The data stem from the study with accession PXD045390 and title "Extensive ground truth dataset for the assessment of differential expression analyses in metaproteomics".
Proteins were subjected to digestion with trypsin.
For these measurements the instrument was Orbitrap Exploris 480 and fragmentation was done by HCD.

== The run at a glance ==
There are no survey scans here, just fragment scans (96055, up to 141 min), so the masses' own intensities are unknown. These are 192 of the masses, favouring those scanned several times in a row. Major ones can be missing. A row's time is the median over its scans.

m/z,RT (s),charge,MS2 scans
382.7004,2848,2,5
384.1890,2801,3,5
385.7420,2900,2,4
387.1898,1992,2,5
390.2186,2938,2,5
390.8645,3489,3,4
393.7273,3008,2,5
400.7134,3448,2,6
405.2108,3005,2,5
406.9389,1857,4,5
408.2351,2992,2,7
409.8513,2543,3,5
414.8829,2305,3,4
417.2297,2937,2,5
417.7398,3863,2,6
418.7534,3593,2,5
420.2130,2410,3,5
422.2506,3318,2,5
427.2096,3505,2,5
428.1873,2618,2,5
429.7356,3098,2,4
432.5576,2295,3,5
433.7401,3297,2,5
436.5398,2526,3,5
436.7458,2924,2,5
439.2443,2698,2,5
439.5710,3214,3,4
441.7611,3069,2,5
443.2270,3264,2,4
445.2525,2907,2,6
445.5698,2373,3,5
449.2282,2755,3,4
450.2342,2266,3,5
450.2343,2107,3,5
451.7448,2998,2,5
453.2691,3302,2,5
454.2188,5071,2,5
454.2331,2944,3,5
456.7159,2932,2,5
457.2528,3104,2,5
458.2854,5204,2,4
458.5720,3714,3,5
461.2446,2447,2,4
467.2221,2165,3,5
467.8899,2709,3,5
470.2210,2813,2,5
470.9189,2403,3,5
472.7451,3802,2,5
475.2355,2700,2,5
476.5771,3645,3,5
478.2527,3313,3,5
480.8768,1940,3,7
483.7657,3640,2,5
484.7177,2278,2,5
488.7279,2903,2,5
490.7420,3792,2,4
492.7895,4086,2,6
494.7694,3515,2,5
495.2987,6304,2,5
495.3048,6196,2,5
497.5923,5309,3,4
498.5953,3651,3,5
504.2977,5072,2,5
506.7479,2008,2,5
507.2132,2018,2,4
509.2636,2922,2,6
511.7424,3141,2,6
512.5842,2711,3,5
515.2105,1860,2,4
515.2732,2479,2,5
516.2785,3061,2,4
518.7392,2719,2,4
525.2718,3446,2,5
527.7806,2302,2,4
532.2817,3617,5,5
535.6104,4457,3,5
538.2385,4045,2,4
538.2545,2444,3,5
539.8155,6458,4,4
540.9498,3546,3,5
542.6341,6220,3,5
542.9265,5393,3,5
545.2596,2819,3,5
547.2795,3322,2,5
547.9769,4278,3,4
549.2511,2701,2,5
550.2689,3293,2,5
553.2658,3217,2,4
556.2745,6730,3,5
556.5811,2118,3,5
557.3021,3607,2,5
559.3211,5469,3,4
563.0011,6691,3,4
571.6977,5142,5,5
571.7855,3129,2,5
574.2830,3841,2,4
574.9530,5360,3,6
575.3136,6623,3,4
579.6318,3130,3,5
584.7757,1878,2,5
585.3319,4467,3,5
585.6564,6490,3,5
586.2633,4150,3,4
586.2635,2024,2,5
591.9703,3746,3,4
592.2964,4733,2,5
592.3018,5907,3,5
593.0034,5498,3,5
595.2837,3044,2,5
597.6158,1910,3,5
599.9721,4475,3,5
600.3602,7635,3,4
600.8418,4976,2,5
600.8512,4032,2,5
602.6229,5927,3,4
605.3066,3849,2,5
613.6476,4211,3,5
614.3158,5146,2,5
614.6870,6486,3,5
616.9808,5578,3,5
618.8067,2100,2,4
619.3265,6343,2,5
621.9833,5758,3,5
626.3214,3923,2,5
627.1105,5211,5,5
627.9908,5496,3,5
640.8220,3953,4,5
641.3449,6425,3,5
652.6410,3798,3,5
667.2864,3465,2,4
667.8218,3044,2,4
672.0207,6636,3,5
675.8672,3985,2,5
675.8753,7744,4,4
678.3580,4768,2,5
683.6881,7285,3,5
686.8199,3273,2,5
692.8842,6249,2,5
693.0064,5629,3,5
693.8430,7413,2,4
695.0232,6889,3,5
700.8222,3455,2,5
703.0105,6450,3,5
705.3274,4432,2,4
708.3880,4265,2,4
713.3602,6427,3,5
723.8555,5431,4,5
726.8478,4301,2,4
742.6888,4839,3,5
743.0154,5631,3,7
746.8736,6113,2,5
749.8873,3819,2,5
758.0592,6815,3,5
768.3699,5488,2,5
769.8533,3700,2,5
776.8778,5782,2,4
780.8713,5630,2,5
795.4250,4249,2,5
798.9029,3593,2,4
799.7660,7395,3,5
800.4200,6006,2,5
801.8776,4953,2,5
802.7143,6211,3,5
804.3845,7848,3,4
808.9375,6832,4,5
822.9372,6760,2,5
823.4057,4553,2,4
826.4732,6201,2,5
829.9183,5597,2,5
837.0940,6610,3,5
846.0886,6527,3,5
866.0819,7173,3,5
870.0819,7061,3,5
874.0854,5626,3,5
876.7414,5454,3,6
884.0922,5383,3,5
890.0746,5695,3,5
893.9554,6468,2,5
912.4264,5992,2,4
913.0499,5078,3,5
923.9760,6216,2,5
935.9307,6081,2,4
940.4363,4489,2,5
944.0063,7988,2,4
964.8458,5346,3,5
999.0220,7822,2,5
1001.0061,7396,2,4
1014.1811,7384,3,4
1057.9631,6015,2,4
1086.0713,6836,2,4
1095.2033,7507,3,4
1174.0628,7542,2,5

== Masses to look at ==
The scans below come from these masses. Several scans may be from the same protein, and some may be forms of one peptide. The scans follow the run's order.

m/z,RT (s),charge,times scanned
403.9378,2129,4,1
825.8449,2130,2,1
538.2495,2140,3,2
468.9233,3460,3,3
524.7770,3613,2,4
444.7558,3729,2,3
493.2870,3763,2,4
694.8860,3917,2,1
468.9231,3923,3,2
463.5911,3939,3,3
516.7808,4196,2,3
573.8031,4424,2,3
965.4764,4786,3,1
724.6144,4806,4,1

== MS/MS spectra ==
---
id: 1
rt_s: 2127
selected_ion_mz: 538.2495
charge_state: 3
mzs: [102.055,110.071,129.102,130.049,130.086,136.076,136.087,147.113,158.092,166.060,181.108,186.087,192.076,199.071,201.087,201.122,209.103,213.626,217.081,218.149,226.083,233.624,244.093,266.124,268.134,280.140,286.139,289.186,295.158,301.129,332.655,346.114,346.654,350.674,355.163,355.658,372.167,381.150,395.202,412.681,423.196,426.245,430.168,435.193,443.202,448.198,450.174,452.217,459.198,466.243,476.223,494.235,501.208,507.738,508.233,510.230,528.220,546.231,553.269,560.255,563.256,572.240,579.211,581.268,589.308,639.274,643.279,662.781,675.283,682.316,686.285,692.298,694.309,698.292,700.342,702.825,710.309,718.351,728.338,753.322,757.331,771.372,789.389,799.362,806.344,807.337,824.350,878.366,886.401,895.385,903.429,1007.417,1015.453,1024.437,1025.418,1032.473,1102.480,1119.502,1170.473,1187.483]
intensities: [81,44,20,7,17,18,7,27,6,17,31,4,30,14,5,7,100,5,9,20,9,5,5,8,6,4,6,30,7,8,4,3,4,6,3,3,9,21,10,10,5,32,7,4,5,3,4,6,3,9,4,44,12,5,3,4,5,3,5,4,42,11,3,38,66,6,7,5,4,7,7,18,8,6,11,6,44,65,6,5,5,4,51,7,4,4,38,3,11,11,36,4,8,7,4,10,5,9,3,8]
Fragment matches:
y1+ +K: 147.113
y2+ +A: 218.149
y3+ +A: 289.186
y4+ +H: 426.245
y4++: 213.626
y5+ +Y: 589.308
y5++: 295.158
y6+ +E: 718.351
y7+ +A: 789.389
y7++: 395.202
y8+ +N: 903.429
y8++: 452.217
y9+ +E: 1032.473
y10+ +S: 1119.502
y10++: 560.255
y13++ +GDL: 702.825
b2+ +AH: 209.103
b3+ +G: 266.124
b4+ +D: 381.150
b5+ +L: 494.235
b6+ +S: 581.268
b7+ +E: 710.309
b7++: 355.658
b8+ +N: 824.350
b8++: 412.681
b9+ +A: 895.385
b9++: 448.198
b10+ +E: 1024.437
b11+ +Y: 1187.483
b12++ +H: 662.781
b13++ +A: 698.292
y1-H2O+: 129.102
y1-NH3+: 130.086
y2-NH3+: 201.122
y6-H2O+: 700.342
y6-H2O++: 350.674
y7-H2O+: 771.372
y8-NH3+: 886.401
y9-NH3+: 1015.453
y9-H2O++: 507.738
y10-NH3+: 1102.480
y13-NH3++: 694.309
b5-H2O+: 476.223
b6-H2O+: 563.256
b7-H2O+: 692.298
b7-H2O++: 346.654
b8-H2O+: 806.344
b9-NH3+: 878.366
b11-NH3+: 1170.473
a2+: 181.108
a5+: 466.243
a6+: 553.269
a7+: 682.316
internal NA-CO: 158.092
internal NA: 186.087
internal SE-H2O: 199.071
internal AE: 201.087
internal SE: 217.081
internal EN-H2O: 226.083
internal EN: 244.093
internal HAA: 280.140
internal GDL: 286.139
internal YH: 301.129
internal YHA: 372.167
internal HGDL: 423.196
internal EYH: 430.168
internal YHAA: 443.202
internal AEYH: 501.208
immonium E: 102.055
immonium H: 110.071
immonium Y: 136.076
Likeliest peptide: AHGDLSENAEYHAAK (confident, 99%)
Protein: Transcription elongation factor GreA (greA, Q1MDR7, Rhizobium johnstonii)

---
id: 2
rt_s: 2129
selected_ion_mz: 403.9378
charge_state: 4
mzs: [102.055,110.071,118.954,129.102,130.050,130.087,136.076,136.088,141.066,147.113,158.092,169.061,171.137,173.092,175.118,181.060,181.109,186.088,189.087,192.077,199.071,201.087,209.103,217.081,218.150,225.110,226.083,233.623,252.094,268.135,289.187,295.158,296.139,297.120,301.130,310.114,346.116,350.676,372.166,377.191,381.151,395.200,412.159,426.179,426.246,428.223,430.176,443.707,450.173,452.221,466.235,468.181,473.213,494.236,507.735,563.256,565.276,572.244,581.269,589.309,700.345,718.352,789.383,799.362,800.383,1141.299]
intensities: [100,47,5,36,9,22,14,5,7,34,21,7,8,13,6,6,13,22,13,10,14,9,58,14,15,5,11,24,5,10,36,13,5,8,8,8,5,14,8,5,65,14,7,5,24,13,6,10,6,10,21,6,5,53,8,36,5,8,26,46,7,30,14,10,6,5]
The same neutral mass as scan 1, at another charge and at about the same time. The peaks in common include scan 1's y3+, y4+, y5+, y5++, y6+, y7+, y7++ and y8++.
Fragment matches:
y1+ +K: 147.113
y2+ +A: 218.150
y3+ +A: 289.187
y4+ +H: 426.246
y5+ +Y: 589.309
y5++: 295.158
y6+ +E: 718.352
y7+ +A: 789.383
y7++: 395.200
y8++ +N: 452.221
b2+ +AH: 209.103
b4+ +GD: 381.151
b5+ +L: 494.236
b6+ +S: 581.269
y1-H2O+: 129.102
y1-NH3+: 130.087
y6-H2O+: 700.345
y6-H2O++: 350.676
y8-NH3++: 443.707
y9-H2O++: 507.735
b6-H2O+: 563.256
a2+: 181.109
internal NA-CO: 158.092
internal AE-CO: 173.092
internal NA: 186.088
internal SE-CO: 189.087
internal SE-H2O: 199.071
internal AE: 201.087
internal SE: 217.081
internal YH: 301.130
internal HGD: 310.114
internal YHA: 372.166
immonium E: 102.055
immonium H: 110.071
immonium Y: 136.076
Likeliest peptide: AHGDLSENAEYHAAK (confident, 99%)
Protein: Transcription elongation factor GreA (greA, Q1MDR7, Rhizobium johnstonii)

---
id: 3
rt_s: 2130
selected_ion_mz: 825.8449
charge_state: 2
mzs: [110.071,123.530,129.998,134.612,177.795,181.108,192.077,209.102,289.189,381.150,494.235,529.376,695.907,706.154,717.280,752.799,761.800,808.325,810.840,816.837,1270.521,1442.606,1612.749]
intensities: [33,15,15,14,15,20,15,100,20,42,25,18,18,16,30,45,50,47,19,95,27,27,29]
Fragment matches:
y3+ +AAK: 289.189
y11+: 1270.521
y13+ +GD: 1442.606
b2+ +AH: 209.102
b4+ +GD: 381.150
b5+ +L: 494.235
b13++: 717.280
b14++ +A: 752.799
a2+: 181.108
prec-H2O++: 816.837
immonium H: 110.071
Likeliest peptide: AHGDLSENAEYHAAK, carrying a calcium ion in place of two protons (+37.947 Da) at an undetermined site (possible, 40%)
Protein: Transcription elongation factor GreA (greA, Q1MDR7, Rhizobium johnstonii), if the peptide is right

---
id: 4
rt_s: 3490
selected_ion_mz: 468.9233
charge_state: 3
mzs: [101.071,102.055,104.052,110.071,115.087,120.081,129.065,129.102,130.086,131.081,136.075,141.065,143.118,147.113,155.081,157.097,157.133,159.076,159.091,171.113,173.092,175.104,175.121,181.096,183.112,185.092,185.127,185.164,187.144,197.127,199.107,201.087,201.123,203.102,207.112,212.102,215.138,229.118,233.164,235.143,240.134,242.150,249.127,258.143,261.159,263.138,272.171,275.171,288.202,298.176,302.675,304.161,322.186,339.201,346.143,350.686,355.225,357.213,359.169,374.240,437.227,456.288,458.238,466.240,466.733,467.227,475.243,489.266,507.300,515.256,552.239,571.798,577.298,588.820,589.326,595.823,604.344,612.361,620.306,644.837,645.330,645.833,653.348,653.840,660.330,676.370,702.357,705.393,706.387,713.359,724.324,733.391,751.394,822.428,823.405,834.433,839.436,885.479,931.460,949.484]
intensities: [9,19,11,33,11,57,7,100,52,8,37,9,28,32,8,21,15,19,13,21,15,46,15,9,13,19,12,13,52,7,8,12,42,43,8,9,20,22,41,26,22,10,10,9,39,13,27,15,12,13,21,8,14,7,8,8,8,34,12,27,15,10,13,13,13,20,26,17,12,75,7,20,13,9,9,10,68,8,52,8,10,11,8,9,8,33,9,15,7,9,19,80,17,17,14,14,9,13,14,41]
Fragment matches:
y1+ +K: 147.113
y3++ +FV: 197.127
y5+ +GG: 507.300
y6+ +P: 604.344
y6++: 302.675
y7+ +T: 705.393
y9+ +PM(ox): 949.484
y9++: 475.243
y11++ +KV: 588.820
y12++ +E: 653.348
b2+ +VE: 229.118
b3+ +K: 357.213
b4+ +V: 456.288
b6++ +PM(ox): 350.686
y1-H2O+: 129.102
y1-NH3+: 130.086
y9-CH4SO+: 885.479
y9-H2O+: 931.460
y9-H2O++: 466.240
y9-NH3++: 466.733
y12-NH3++: 644.837
b3-H2O+: 339.201
a2+: 201.123
internal PGG: 212.102
internal PM(ox)T: 346.143
internal PGGF: 359.169
internal PGGFV: 458.238
immonium E: 102.055
immonium M: 104.052
immonium F: 120.081
y11++ M+1: 589.326
Likeliest peptide: VEKVPM(ox)TPGGFVK (confident, 99%)
Protein: Transcription elongation factor GreA (greA, Q1MDR7, Rhizobium johnstonii)
Probable second peptide in the scan: TTLMDVGAK [z=2] - b2+ 203.102, y3+ 275.171, y4+ 374.240, y5+ 489.266, y6+ 620.306, y7+ 733.391, y8+ 834.433

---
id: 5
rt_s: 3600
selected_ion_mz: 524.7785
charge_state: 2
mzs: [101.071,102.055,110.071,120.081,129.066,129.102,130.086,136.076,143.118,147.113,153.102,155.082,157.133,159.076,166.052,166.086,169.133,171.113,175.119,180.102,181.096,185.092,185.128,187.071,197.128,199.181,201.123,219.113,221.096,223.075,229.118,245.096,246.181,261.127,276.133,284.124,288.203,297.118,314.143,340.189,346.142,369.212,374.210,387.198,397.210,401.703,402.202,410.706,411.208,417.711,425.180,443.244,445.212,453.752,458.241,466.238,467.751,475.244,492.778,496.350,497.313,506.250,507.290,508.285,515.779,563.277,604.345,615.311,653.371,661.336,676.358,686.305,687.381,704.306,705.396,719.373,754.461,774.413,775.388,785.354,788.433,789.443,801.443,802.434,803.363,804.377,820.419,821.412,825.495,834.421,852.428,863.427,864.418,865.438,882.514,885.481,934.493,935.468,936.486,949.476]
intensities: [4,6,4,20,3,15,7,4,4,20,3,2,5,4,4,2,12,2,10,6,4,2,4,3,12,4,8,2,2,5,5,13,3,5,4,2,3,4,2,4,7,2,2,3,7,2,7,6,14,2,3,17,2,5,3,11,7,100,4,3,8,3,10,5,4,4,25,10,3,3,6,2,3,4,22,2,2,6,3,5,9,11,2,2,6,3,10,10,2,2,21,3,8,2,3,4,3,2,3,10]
Relative to scan 4, the neutral mass is about 356.21 Da lighter. The peaks in common include that scan's y1+, y5+, y6+, y7+, y9+ and y9++.
Fragment matches:
y1+ +K: 147.113
y2+ +V: 246.181
y5+ +GGF: 507.290
y6+ +P: 604.345
y7+ +T: 705.396
y8+ +M(ox): 852.428
y9+ +P: 949.476
y9++: 475.244
b2+ +VP: 197.128
b4+ +M(ox)T: 445.212
y1-H2O+: 129.102
y1-NH3+: 130.086
y7-H2O+: 687.381
y8-CH4SO+: 788.433
y8-H2O+: 834.421
y8-H2O++: 417.711
y9-CH4SO+: 885.481
y9-CH4SO++: 443.244
y9-H2O++: 466.238
a2+: 169.133
prec-CH4SO++: 492.778
internal PG: 155.082
internal PM(ox): 245.096
internal PM(ox)T: 346.142
internal PGGFV: 458.241
immonium F: 120.081
Likeliest peptide: VPM(ox)TPGGFVK (confident, 99%)
Protein: Transcription elongation factor GreA (greA, Q1MDR7, Rhizobium johnstonii)

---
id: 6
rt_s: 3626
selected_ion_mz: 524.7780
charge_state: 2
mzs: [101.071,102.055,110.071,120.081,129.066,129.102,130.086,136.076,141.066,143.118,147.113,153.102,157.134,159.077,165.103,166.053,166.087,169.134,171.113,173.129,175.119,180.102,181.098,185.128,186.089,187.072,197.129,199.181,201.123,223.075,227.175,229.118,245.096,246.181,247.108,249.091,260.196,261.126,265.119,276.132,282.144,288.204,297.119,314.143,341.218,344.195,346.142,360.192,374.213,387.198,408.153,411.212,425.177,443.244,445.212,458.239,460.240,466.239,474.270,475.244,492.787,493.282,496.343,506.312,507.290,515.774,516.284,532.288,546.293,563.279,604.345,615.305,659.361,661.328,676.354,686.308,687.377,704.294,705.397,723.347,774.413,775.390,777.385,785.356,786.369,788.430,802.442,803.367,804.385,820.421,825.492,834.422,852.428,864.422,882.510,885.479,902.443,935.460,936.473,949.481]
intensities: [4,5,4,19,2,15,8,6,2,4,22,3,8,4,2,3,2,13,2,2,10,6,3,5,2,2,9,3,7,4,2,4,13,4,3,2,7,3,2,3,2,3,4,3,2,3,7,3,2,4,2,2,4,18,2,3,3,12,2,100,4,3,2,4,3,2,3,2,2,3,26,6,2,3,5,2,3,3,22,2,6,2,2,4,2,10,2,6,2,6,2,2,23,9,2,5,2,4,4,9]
Same precursor as scan 5 and at about the same time. Recurring here: that scan's y1+, y2+, y5+, y6+, y7+, y8+, y9+ and y9++.
Fragment matches:
y1+ +K: 147.113
y2+ +V: 246.181
y5+ +GGF: 507.290
y6+ +P: 604.345
y7+ +T: 705.397
y8+ +M(ox): 852.428
y9+ +P: 949.481
y9++: 475.244
b2+ +VP: 197.129
b4+ +M(ox)T: 445.212
b9+: 902.443
y1-H2O+: 129.102
y1-NH3+: 130.086
y7-H2O+: 687.377
y7-H2O++: 344.195
y8-CH4SO+: 788.430
y8-H2O+: 834.422
y9-CH4SO+: 885.479
y9-CH4SO++: 443.244
y9-H2O++: 466.239
a2+: 169.134
prec-H2O++: 515.774
internal PM(ox): 245.096
internal M(ox)T: 249.091
internal PM(ox)T: 346.142
internal PGGFV: 458.239
immonium F: 120.081
Likeliest peptide: VPM(ox)TPGGFVK (confident, 99%)
Protein: Transcription elongation factor GreA (greA, Q1MDR7, Rhizobium johnstonii)

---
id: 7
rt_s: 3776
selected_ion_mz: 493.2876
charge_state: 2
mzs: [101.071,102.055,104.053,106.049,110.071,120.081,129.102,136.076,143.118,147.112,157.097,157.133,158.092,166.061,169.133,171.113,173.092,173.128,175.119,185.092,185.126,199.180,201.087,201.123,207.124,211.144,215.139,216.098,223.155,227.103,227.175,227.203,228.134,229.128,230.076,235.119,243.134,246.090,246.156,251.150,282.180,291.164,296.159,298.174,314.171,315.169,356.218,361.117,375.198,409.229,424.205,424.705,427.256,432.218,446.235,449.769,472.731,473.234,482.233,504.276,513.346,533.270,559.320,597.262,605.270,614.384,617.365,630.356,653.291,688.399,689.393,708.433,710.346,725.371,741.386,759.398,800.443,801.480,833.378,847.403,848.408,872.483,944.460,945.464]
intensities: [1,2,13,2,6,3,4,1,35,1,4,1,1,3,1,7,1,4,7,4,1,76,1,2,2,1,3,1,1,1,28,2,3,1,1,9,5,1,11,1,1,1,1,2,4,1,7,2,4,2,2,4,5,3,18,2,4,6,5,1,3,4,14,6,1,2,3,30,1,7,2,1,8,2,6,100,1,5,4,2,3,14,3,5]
Fragment matches:
y1+ +R: 175.119
y2+ +A: 246.156
y3+ +E: 375.198
y4+ +A: 446.235
y5+ +I: 559.320
y6+ +A: 630.356
y7+ +E: 759.398
y8+ +I: 872.483
b2+ +II: 227.175
b3+ +E: 356.218
b4+ +A: 427.256
y1-NH3+: 158.092
y2-NH3+: 229.128
y7-H2O+: 741.386
a2+: 199.180
internal AI-CO: 157.133
internal EA-CO: 173.092
internal AI: 185.126
internal EA: 201.087
internal IE-CO: 215.139
internal IE: 243.134
internal IEA-H2O: 296.159
internal IEA: 314.171
immonium E: 102.055
Likeliest peptide: IIEAIAEAR (confident, 99%)
Protein: Transcription elongation factor GreA (greA, Q1MDR7, Rhizobium johnstonii)
Probable second peptide in the scan: GLMNDPHLDGSYR [z=3] - b2+ 171.113, y4+ 482.233, y5+ 597.262, y6+ 710.346, y7+ 847.403, y8+ 944.460

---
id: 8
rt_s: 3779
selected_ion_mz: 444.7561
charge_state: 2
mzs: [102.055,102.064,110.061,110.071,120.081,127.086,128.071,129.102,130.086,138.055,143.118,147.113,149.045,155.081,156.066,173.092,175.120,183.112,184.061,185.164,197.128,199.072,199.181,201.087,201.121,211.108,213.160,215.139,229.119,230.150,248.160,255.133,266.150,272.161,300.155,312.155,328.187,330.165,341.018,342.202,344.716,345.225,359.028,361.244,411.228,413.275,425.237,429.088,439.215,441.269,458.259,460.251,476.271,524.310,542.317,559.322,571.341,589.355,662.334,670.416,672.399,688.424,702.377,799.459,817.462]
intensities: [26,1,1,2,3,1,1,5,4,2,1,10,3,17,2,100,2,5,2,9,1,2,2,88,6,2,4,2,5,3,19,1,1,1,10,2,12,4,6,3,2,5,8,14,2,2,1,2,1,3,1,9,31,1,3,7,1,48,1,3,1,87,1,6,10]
Fragment matches:
y1+ +K: 147.113
y2+ +T: 248.160
y3+ +L: 361.244
y4+ +D: 476.271
y5+ +I: 589.355
y6+ +V: 688.424
y6++: 344.716
y7+ +E: 817.462
b2+ +AE: 201.087
b3+ +V: 300.155
y1-H2O+: 129.102
y1-NH3+: 130.086
y2-H2O+: 230.150
y4-H2O+: 458.259
y5-H2O+: 571.341
y6-H2O+: 670.416
y7-H2O+: 799.459
a2+: 173.092
a3+: 272.161
internal VI-CO: 185.164
internal LT-H2O: 197.128
internal EV-H2O: 211.108
internal VI: 213.160
internal LT: 215.139
internal EV: 229.119
internal VID: 328.187
internal EVI: 342.202
internal VIDL: 441.269
immonium E: 102.055
Likeliest peptide: AEVIDLTK (confident, 99%)
Protein: Transcription elongation factor GreA (greA, Q1MDR7, Rhizobium johnstonii)
Probable second peptide in the scan: ESLVDGIR [z=2] - y1+ 175.120, b3+ 330.165, y3+ 345.225, y4+ 460.251, y5+ 559.322, y6+ 672.399

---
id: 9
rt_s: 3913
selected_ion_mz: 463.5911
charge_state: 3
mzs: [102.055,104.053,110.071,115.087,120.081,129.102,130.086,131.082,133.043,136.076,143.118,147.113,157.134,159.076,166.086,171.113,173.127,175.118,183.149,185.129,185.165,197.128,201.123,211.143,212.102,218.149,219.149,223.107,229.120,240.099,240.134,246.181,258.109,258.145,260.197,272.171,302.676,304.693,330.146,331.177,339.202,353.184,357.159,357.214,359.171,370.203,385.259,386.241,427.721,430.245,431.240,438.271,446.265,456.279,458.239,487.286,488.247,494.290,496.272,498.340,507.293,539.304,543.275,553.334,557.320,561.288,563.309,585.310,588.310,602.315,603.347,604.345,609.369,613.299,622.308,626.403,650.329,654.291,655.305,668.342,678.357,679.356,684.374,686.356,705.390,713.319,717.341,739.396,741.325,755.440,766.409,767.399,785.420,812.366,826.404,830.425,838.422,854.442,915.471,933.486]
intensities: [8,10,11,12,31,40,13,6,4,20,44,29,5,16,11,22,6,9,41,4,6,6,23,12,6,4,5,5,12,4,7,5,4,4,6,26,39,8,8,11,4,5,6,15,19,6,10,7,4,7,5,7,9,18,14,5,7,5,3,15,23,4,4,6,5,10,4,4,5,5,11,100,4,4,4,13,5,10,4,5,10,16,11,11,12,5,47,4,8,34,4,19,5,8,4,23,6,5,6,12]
Relative to scan 4, the neutral mass is about 16.00 Da lighter. The peaks in common include scan 4's b3+, b4+, y1+, y3++, y5+, y6+, y6++ and y7+. Moved by the same mass: that scan's y9+ to 933.486.
Fragment matches:
y1+ +K: 147.113
y2+ +V: 246.181
y3++ +F: 197.128
y5+ +GG: 507.293
y6+ +P: 604.345
y6++: 302.676
y7+ +T: 705.390
y9+ +PM: 933.486
b2+ +VE: 229.120
b3+ +K: 357.214
b4+ +V: 456.279
b5+ +P: 553.334
b6+ +M: 684.374
b7+ +T: 785.420
y1-H2O+: 129.102
y1-NH3+: 130.086
y9-H2O+: 915.471
y9-H2O++: 458.239
b3-H2O+: 339.202
b4-H2O+: 438.271
a2+: 201.123
internal PGG: 212.102
internal PMT: 330.146
internal PGGF: 359.171
immonium E: 102.055
immonium M: 104.053
immonium F: 120.081
Likeliest peptide: VEKVPMTPGGFVK (confident, 99%)
Protein: Transcription elongation factor GreA (greA, Q1MDR7, Rhizobium johnstonii)

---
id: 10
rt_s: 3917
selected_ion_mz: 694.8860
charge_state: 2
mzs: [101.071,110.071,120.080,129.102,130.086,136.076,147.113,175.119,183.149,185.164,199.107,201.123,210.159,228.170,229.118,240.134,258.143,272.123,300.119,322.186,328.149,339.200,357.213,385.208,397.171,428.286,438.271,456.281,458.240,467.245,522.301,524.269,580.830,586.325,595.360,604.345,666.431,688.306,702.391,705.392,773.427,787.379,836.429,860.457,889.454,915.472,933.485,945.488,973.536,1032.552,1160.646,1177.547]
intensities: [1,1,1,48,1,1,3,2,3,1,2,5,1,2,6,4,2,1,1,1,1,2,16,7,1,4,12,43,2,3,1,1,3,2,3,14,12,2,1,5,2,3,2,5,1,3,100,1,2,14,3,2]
Same neutral mass as scan 9, at another charge and at about the same time. Recurring here: that scan's b2+, b3+, b4+, y1+, y6+, y7+ and y9+.
Fragment matches:
y1+ +K: 147.113
y6+: 604.345
y7+ +T: 705.392
y8+ +M: 836.429
y9+ +P: 933.485
y9++: 467.245
y10+ +V: 1032.552
y11+ +K: 1160.646
y11++: 580.830
b2+ +VE: 229.118
b3+ +K: 357.213
b4+ +V: 456.281
y1-H2O+: 129.102
y1-NH3+: 130.086
y2-H2O+: 228.170
y9-H2O+: 915.472
y9-H2O++: 458.240
b3-H2O+: 339.200
b4-H2O+: 438.271
a2+: 201.123
a4+: 428.286
internal TP: 199.107
internal EK-H2O: 240.134
internal EK: 258.143
immonium F: 120.080
Likeliest peptide: VEKVPMTPGGFVK (confident, 99%)
Protein: Transcription elongation factor GreA (greA, Q1MDR7, Rhizobium johnstonii)

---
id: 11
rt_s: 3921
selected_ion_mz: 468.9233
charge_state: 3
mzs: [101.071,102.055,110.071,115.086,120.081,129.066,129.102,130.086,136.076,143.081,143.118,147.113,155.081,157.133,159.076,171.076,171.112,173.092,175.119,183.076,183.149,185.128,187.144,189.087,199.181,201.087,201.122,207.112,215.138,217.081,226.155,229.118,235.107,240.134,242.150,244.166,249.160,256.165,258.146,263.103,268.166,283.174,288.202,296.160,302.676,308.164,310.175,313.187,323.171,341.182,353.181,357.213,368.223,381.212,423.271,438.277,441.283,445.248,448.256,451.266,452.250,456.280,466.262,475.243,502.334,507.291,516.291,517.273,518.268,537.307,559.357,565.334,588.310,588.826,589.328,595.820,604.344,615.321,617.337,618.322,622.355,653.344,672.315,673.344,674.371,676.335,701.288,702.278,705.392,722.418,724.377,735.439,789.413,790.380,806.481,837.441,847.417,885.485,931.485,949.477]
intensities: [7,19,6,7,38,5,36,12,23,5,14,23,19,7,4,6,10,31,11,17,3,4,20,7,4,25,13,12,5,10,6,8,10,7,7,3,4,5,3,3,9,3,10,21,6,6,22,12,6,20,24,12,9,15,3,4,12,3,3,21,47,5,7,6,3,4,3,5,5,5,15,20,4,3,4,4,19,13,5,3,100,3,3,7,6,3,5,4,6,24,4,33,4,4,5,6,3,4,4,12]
Same precursor as scan 4, but 7 min later. The peaks in common include scan 4's y5+, y6+, y6++, y7+, y9+, y9++, y11++ and y12++.
Fragment matches:
y1+ +K: 147.113
y5+: 507.291
y6+ +P: 604.344
y6++: 302.676
y7+ +T: 705.392
y9+ +PM(ox): 949.477
y9++: 475.243
y11++ +KV: 588.826
y12++ +E: 653.344
b2+ +VE: 229.118
b3+ +K: 357.213
b4+ +V: 456.280
y1-H2O+: 129.102
y1-NH3+: 130.086
y9-CH4SO+: 885.485
b5-H2O++: 268.166
a2+: 201.122
immonium E: 102.055
immonium F: 120.081
y11++ M+1: 589.328
Likeliest peptide: VEKVPM(ox)TPGGFVK (confident, 99%)
Protein: Transcription elongation factor GreA (greA, Q1MDR7, Rhizobium johnstonii)
Probable second peptide in the scan: EALGLAAYK [z=2] - b2+ 201.087, y2+ 310.175, y3+ 381.212, y4+ 452.250, y5+ 565.334, y6+ 622.355, y7+ 735.439, b8+ 789.413, y8+ 806.481

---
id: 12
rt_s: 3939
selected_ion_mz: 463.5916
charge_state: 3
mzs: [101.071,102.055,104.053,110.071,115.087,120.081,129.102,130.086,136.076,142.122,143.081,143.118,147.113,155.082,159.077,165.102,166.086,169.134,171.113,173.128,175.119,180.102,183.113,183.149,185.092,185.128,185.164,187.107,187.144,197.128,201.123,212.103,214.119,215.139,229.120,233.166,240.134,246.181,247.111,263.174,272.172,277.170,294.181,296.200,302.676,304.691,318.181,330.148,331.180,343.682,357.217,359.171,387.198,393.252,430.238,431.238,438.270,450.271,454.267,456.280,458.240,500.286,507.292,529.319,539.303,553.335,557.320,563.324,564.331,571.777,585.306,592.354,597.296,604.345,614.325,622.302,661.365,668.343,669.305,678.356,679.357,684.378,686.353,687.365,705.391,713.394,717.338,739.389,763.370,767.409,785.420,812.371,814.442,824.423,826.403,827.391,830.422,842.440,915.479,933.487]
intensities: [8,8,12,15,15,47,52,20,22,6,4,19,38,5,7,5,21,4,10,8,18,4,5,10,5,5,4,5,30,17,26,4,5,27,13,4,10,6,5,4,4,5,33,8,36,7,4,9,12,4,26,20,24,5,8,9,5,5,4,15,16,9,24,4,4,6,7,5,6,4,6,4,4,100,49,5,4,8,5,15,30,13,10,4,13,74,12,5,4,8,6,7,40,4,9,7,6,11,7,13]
The same precursor as scan 9 and at about the same time. Recurring here: scan 9's y1+, y2+, y3++, y5+, y6+, y6++, y7+ and y9+.
Fragment matches:
y1+ +K: 147.113
y2+ +V: 246.181
y3+ +F: 393.252
y3++: 197.128
y4+ +G: 450.271
y5+ +G: 507.292
y6+ +P: 604.345
y6++: 302.676
y7+ +T: 705.391
y9+ +PM: 933.487
b2+ +VE: 229.120
b3+ +K: 357.217
b4+ +V: 456.280
b5+ +P: 553.335
b5++: 277.170
b6+ +M: 684.378
b7+ +T: 785.420
y1-H2O+: 129.102
y1-NH3+: 130.086
y9-H2O+: 915.479
y9-H2O++: 458.240
b4-H2O+: 438.270
b7-H2O+: 767.409
a2+: 201.123
internal PGG: 212.103
internal PMT: 330.148
internal PGGF: 359.171
internal EKVP: 454.267
immonium E: 102.055
immonium M: 104.053
immonium F: 120.081
Likeliest peptide: VEKVPMTPGGFVK (confident, 99%)
Protein: Transcription elongation factor GreA (greA, Q1MDR7, Rhizobium johnstonii)

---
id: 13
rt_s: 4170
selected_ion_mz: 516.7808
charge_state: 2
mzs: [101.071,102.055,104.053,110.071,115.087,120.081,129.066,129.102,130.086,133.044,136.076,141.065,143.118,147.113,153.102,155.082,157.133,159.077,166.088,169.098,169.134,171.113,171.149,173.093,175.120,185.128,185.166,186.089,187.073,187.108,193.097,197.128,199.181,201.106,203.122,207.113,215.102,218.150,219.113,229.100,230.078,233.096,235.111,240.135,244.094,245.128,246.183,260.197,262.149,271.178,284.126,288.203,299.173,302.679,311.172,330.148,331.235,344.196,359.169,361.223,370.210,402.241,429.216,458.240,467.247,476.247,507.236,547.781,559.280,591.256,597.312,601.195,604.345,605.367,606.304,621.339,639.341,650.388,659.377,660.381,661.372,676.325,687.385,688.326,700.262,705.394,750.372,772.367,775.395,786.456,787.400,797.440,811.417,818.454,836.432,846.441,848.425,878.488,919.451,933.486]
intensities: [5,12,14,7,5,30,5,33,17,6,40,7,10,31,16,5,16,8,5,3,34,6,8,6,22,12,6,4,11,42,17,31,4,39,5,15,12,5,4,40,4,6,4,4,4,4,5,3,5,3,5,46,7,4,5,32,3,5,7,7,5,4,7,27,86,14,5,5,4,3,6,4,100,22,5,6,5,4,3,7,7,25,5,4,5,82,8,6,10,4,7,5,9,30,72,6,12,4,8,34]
Compared with scan 6, the neutral mass is about 15.99 Da lighter. The peaks in common include that scan's b2+, y1+, y2+, y6+ and y7+. Shifted by that mass, divided by the ion's charge: scan 6's b4+ to 429.216, y8+ to 836.432, y9+ to 933.486, y9++ to 467.247.
Fragment matches:
y1+ +K: 147.113
y2+ +V: 246.183
y6+: 604.345
y6++: 302.679
y7+ +T: 705.394
y8+ +M: 836.432
y9+ +P: 933.486
y9++: 467.247
b2+ +VP: 197.128
b4+ +MT: 429.216
y1-H2O+: 129.102
y1-NH3+: 130.086
y7-H2O+: 687.385
y7-H2O++: 344.196
y9-H2O++: 458.240
a2+: 169.134
internal PG: 155.082
internal PM-CO: 201.106
internal PM: 229.100
internal MT: 233.096
internal PMT: 330.148
internal PGGF: 359.169
immonium M: 104.053
immonium F: 120.081
Likeliest peptide: VPMTPGGFVK (confident, 99%)
Protein: Transcription elongation factor GreA (greA, Q1MDR7, Rhizobium johnstonii)

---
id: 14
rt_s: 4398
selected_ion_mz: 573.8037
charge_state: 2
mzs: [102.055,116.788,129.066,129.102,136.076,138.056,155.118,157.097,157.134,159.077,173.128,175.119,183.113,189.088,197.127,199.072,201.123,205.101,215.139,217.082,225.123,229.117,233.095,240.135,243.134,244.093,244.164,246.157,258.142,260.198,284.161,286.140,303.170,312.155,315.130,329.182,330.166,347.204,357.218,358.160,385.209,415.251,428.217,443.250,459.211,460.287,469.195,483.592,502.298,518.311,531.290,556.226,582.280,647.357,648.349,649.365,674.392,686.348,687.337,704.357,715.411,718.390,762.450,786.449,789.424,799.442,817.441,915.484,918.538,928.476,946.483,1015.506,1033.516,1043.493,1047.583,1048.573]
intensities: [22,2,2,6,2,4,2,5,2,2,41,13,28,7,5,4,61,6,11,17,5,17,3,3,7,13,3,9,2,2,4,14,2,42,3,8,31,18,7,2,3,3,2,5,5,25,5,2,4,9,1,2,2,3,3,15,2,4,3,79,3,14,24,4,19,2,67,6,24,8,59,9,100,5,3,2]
Fragment matches:
y1+ +R: 175.119
y2+ +A: 246.157
y3+ +T: 347.204
y4+ +L: 460.287
y6+ +ED: 704.357
y7+ +L: 817.441
y8+ +E: 946.483
y9+ +S: 1033.516
b2+ +IS: 201.123
b3+ +E: 330.166
b4+ +L: 443.250
y6-H2O+: 686.348
y6-NH3+: 687.337
y8-H2O+: 928.476
y9-H2O+: 1015.506
b2-H2O+: 183.113
b3-H2O+: 312.155
a2+: 173.128
internal SE-CO: 189.088
internal LT-H2O: 197.127
internal SE-H2O: 199.072
internal LT: 215.139
internal SE: 217.082
internal EL-H2O: 225.123
internal DL: 229.117
internal EL: 243.134
internal LED: 358.160
internal SELE: 459.211
immonium E: 102.055
Likeliest peptide: ISELEDLTAR (confident, 99%)
Protein: Transcription elongation factor GreA (greA, Q1MDR7, Rhizobium johnstonii)
Probable second peptide in the scan: AGDIAAEPFVR [z=2] - b2+ 129.066, b3+ 244.093, b5+ 428.217, y4+ 518.311, y6+ 718.390, y7+ 789.424

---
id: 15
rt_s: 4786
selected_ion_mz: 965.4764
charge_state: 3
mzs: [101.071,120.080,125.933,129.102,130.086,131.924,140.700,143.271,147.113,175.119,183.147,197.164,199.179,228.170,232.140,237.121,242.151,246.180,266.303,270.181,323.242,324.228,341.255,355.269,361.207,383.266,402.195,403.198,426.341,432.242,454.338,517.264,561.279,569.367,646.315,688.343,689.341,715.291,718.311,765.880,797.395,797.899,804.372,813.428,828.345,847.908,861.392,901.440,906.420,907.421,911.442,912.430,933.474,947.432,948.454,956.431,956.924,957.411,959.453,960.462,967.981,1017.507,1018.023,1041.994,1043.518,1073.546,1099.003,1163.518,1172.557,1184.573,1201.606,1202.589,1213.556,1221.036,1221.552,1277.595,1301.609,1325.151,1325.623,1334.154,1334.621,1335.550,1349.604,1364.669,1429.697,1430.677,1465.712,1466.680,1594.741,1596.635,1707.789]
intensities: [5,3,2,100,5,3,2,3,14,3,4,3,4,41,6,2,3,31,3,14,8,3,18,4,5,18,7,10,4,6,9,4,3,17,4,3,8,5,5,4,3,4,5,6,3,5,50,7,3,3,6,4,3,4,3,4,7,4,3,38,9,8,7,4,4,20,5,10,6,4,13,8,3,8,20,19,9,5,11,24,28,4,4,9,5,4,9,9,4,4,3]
Fragment matches:
y1+ +K: 147.113
y2+ +V: 246.180
y3+ +D: 361.207
y4+ +A: 432.242
y5+ +E: 561.279
y6+ +Q: 689.341
y7+ +D: 804.372
y8+ +G: 861.392
y9+ +V: 960.462
y10+ +I: 1073.546
y11+ +Q: 1201.606
y12+ +Y: 1364.669
y13+ +T: 1465.712
y14++ +K: 797.395
y19++: 1099.003
y20++ +E: 1163.518
y21++ +D: 1221.036
y22++ +I: 1277.595
y23++ +L: 1334.154
b2+ +VK: 228.170
b3+ +L: 341.255
b4+ +I: 454.338
b5+ +D: 569.367
b7+ +ED: 813.428
b9+ +TE: 1043.518
b10+ +E: 1172.557
b11+ +E: 1301.609
b12+ +K: 1429.697
b13++ +T: 765.880
b15++ +YQ: 911.442
b16++ +I: 967.981
b17++ +V: 1017.507
y1-H2O+: 129.102
y1-NH3+: 130.086
y11-NH3+: 1184.573
y23-NH3++: 1325.623
b3-H2O+: 323.242
b3-NH3+: 324.228
b16-NH3++: 959.453
a4+: 426.341
internal QI: 242.151
internal IVG: 270.181
internal KLI: 355.269
immonium Q: 101.071
y14++ M+1: 797.899
Likeliest peptide: VKLIDEDTEEEKTYQIVGDQEADVK (confident, 99%)
Protein: Transcription elongation factor GreA (greA, Q1MDR7, Rhizobium johnstonii)

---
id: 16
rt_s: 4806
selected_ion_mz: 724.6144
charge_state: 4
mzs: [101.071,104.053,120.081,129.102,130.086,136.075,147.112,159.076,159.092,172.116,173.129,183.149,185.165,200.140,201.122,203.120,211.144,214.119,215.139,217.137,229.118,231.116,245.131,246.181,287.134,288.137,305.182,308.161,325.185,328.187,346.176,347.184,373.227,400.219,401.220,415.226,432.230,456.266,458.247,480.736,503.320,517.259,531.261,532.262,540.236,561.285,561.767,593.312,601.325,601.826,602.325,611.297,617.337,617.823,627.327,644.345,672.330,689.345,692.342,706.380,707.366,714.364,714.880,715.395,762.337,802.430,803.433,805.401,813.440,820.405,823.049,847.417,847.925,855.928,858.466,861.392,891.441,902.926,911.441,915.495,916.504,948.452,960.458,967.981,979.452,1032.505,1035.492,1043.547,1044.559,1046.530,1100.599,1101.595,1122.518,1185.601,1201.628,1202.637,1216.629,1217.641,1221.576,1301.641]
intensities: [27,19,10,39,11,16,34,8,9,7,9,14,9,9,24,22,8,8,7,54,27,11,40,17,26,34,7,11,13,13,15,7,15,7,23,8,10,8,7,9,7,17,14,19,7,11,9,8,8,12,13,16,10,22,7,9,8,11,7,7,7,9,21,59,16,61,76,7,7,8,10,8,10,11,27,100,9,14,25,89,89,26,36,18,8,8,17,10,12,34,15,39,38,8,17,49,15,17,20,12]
Fragment matches:
y1+ +K: 147.112
y2+ +V: 246.181
y5+ +EAD: 561.285
y6+ +Q: 689.345
y8+ +GD: 861.392
y9+ +V: 960.458
y9++: 480.736
b7+: 813.440
b14++: 847.417
b15++ +Q: 911.441
b16++ +I: 967.981
y1-H2O+: 129.102
y1-NH3+: 130.086
y4-NH3+: 415.226
y6-NH3+: 672.330
y18-H2O++: 1032.505
b2-NH3+: 211.144
b15-NH3++: 902.926
immonium Q: 101.071
immonium Y: 136.075
b14++ M+1: 847.925
Likeliest peptide: VKLIDEDTEEEKTYQIVGDQEADVK isolated at M+1 (probable, 90%)
Protein: Transcription elongation factor GreA (greA, Q1MDR7, Rhizobium johnstonii)

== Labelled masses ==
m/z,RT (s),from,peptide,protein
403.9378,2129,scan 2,AHGDLSENAEYHAAK,greA
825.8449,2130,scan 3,AHGDLSENAEYHAAK with a calcium ion in place of two protons (+37.947 Da) (unlocalised) (only a guess),"greA, if the peptide is right"
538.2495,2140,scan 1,AHGDLSENAEYHAAK,greA
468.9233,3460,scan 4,VEKVPM(ox)TPGGFVK,greA
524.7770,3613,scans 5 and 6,VPM(ox)TPGGFVK,greA
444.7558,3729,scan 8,AEVIDLTK,greA
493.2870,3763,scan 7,IIEAIAEAR,greA
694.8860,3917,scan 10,VEKVPMTPGGFVK,greA
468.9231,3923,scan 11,VEKVPM(ox)TPGGFVK,greA
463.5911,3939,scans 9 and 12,VEKVPMTPGGFVK,greA
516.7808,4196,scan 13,VPMTPGGFVK,greA
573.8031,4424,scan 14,ISELEDLTAR,greA
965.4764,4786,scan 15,VKLIDEDTEEEKTYQIVGDQEADVK,greA
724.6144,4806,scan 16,VKLIDEDTEEEKTYQIVGDQEADVK isolated at M+1,greA

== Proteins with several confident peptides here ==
- Scans 1, 2, 4, 5, 6, 7, 8, 9, 10, 11, 12, 13, 14, 15 and 16: 7 peptides of Transcription elongation factor GreA (greA, Q1MDR7, Rhizobium johnstonii). These scans cover residues 2-14, 30-53, 63-80 and 92-116 of its 158 residues. Scan 3 may belong here too.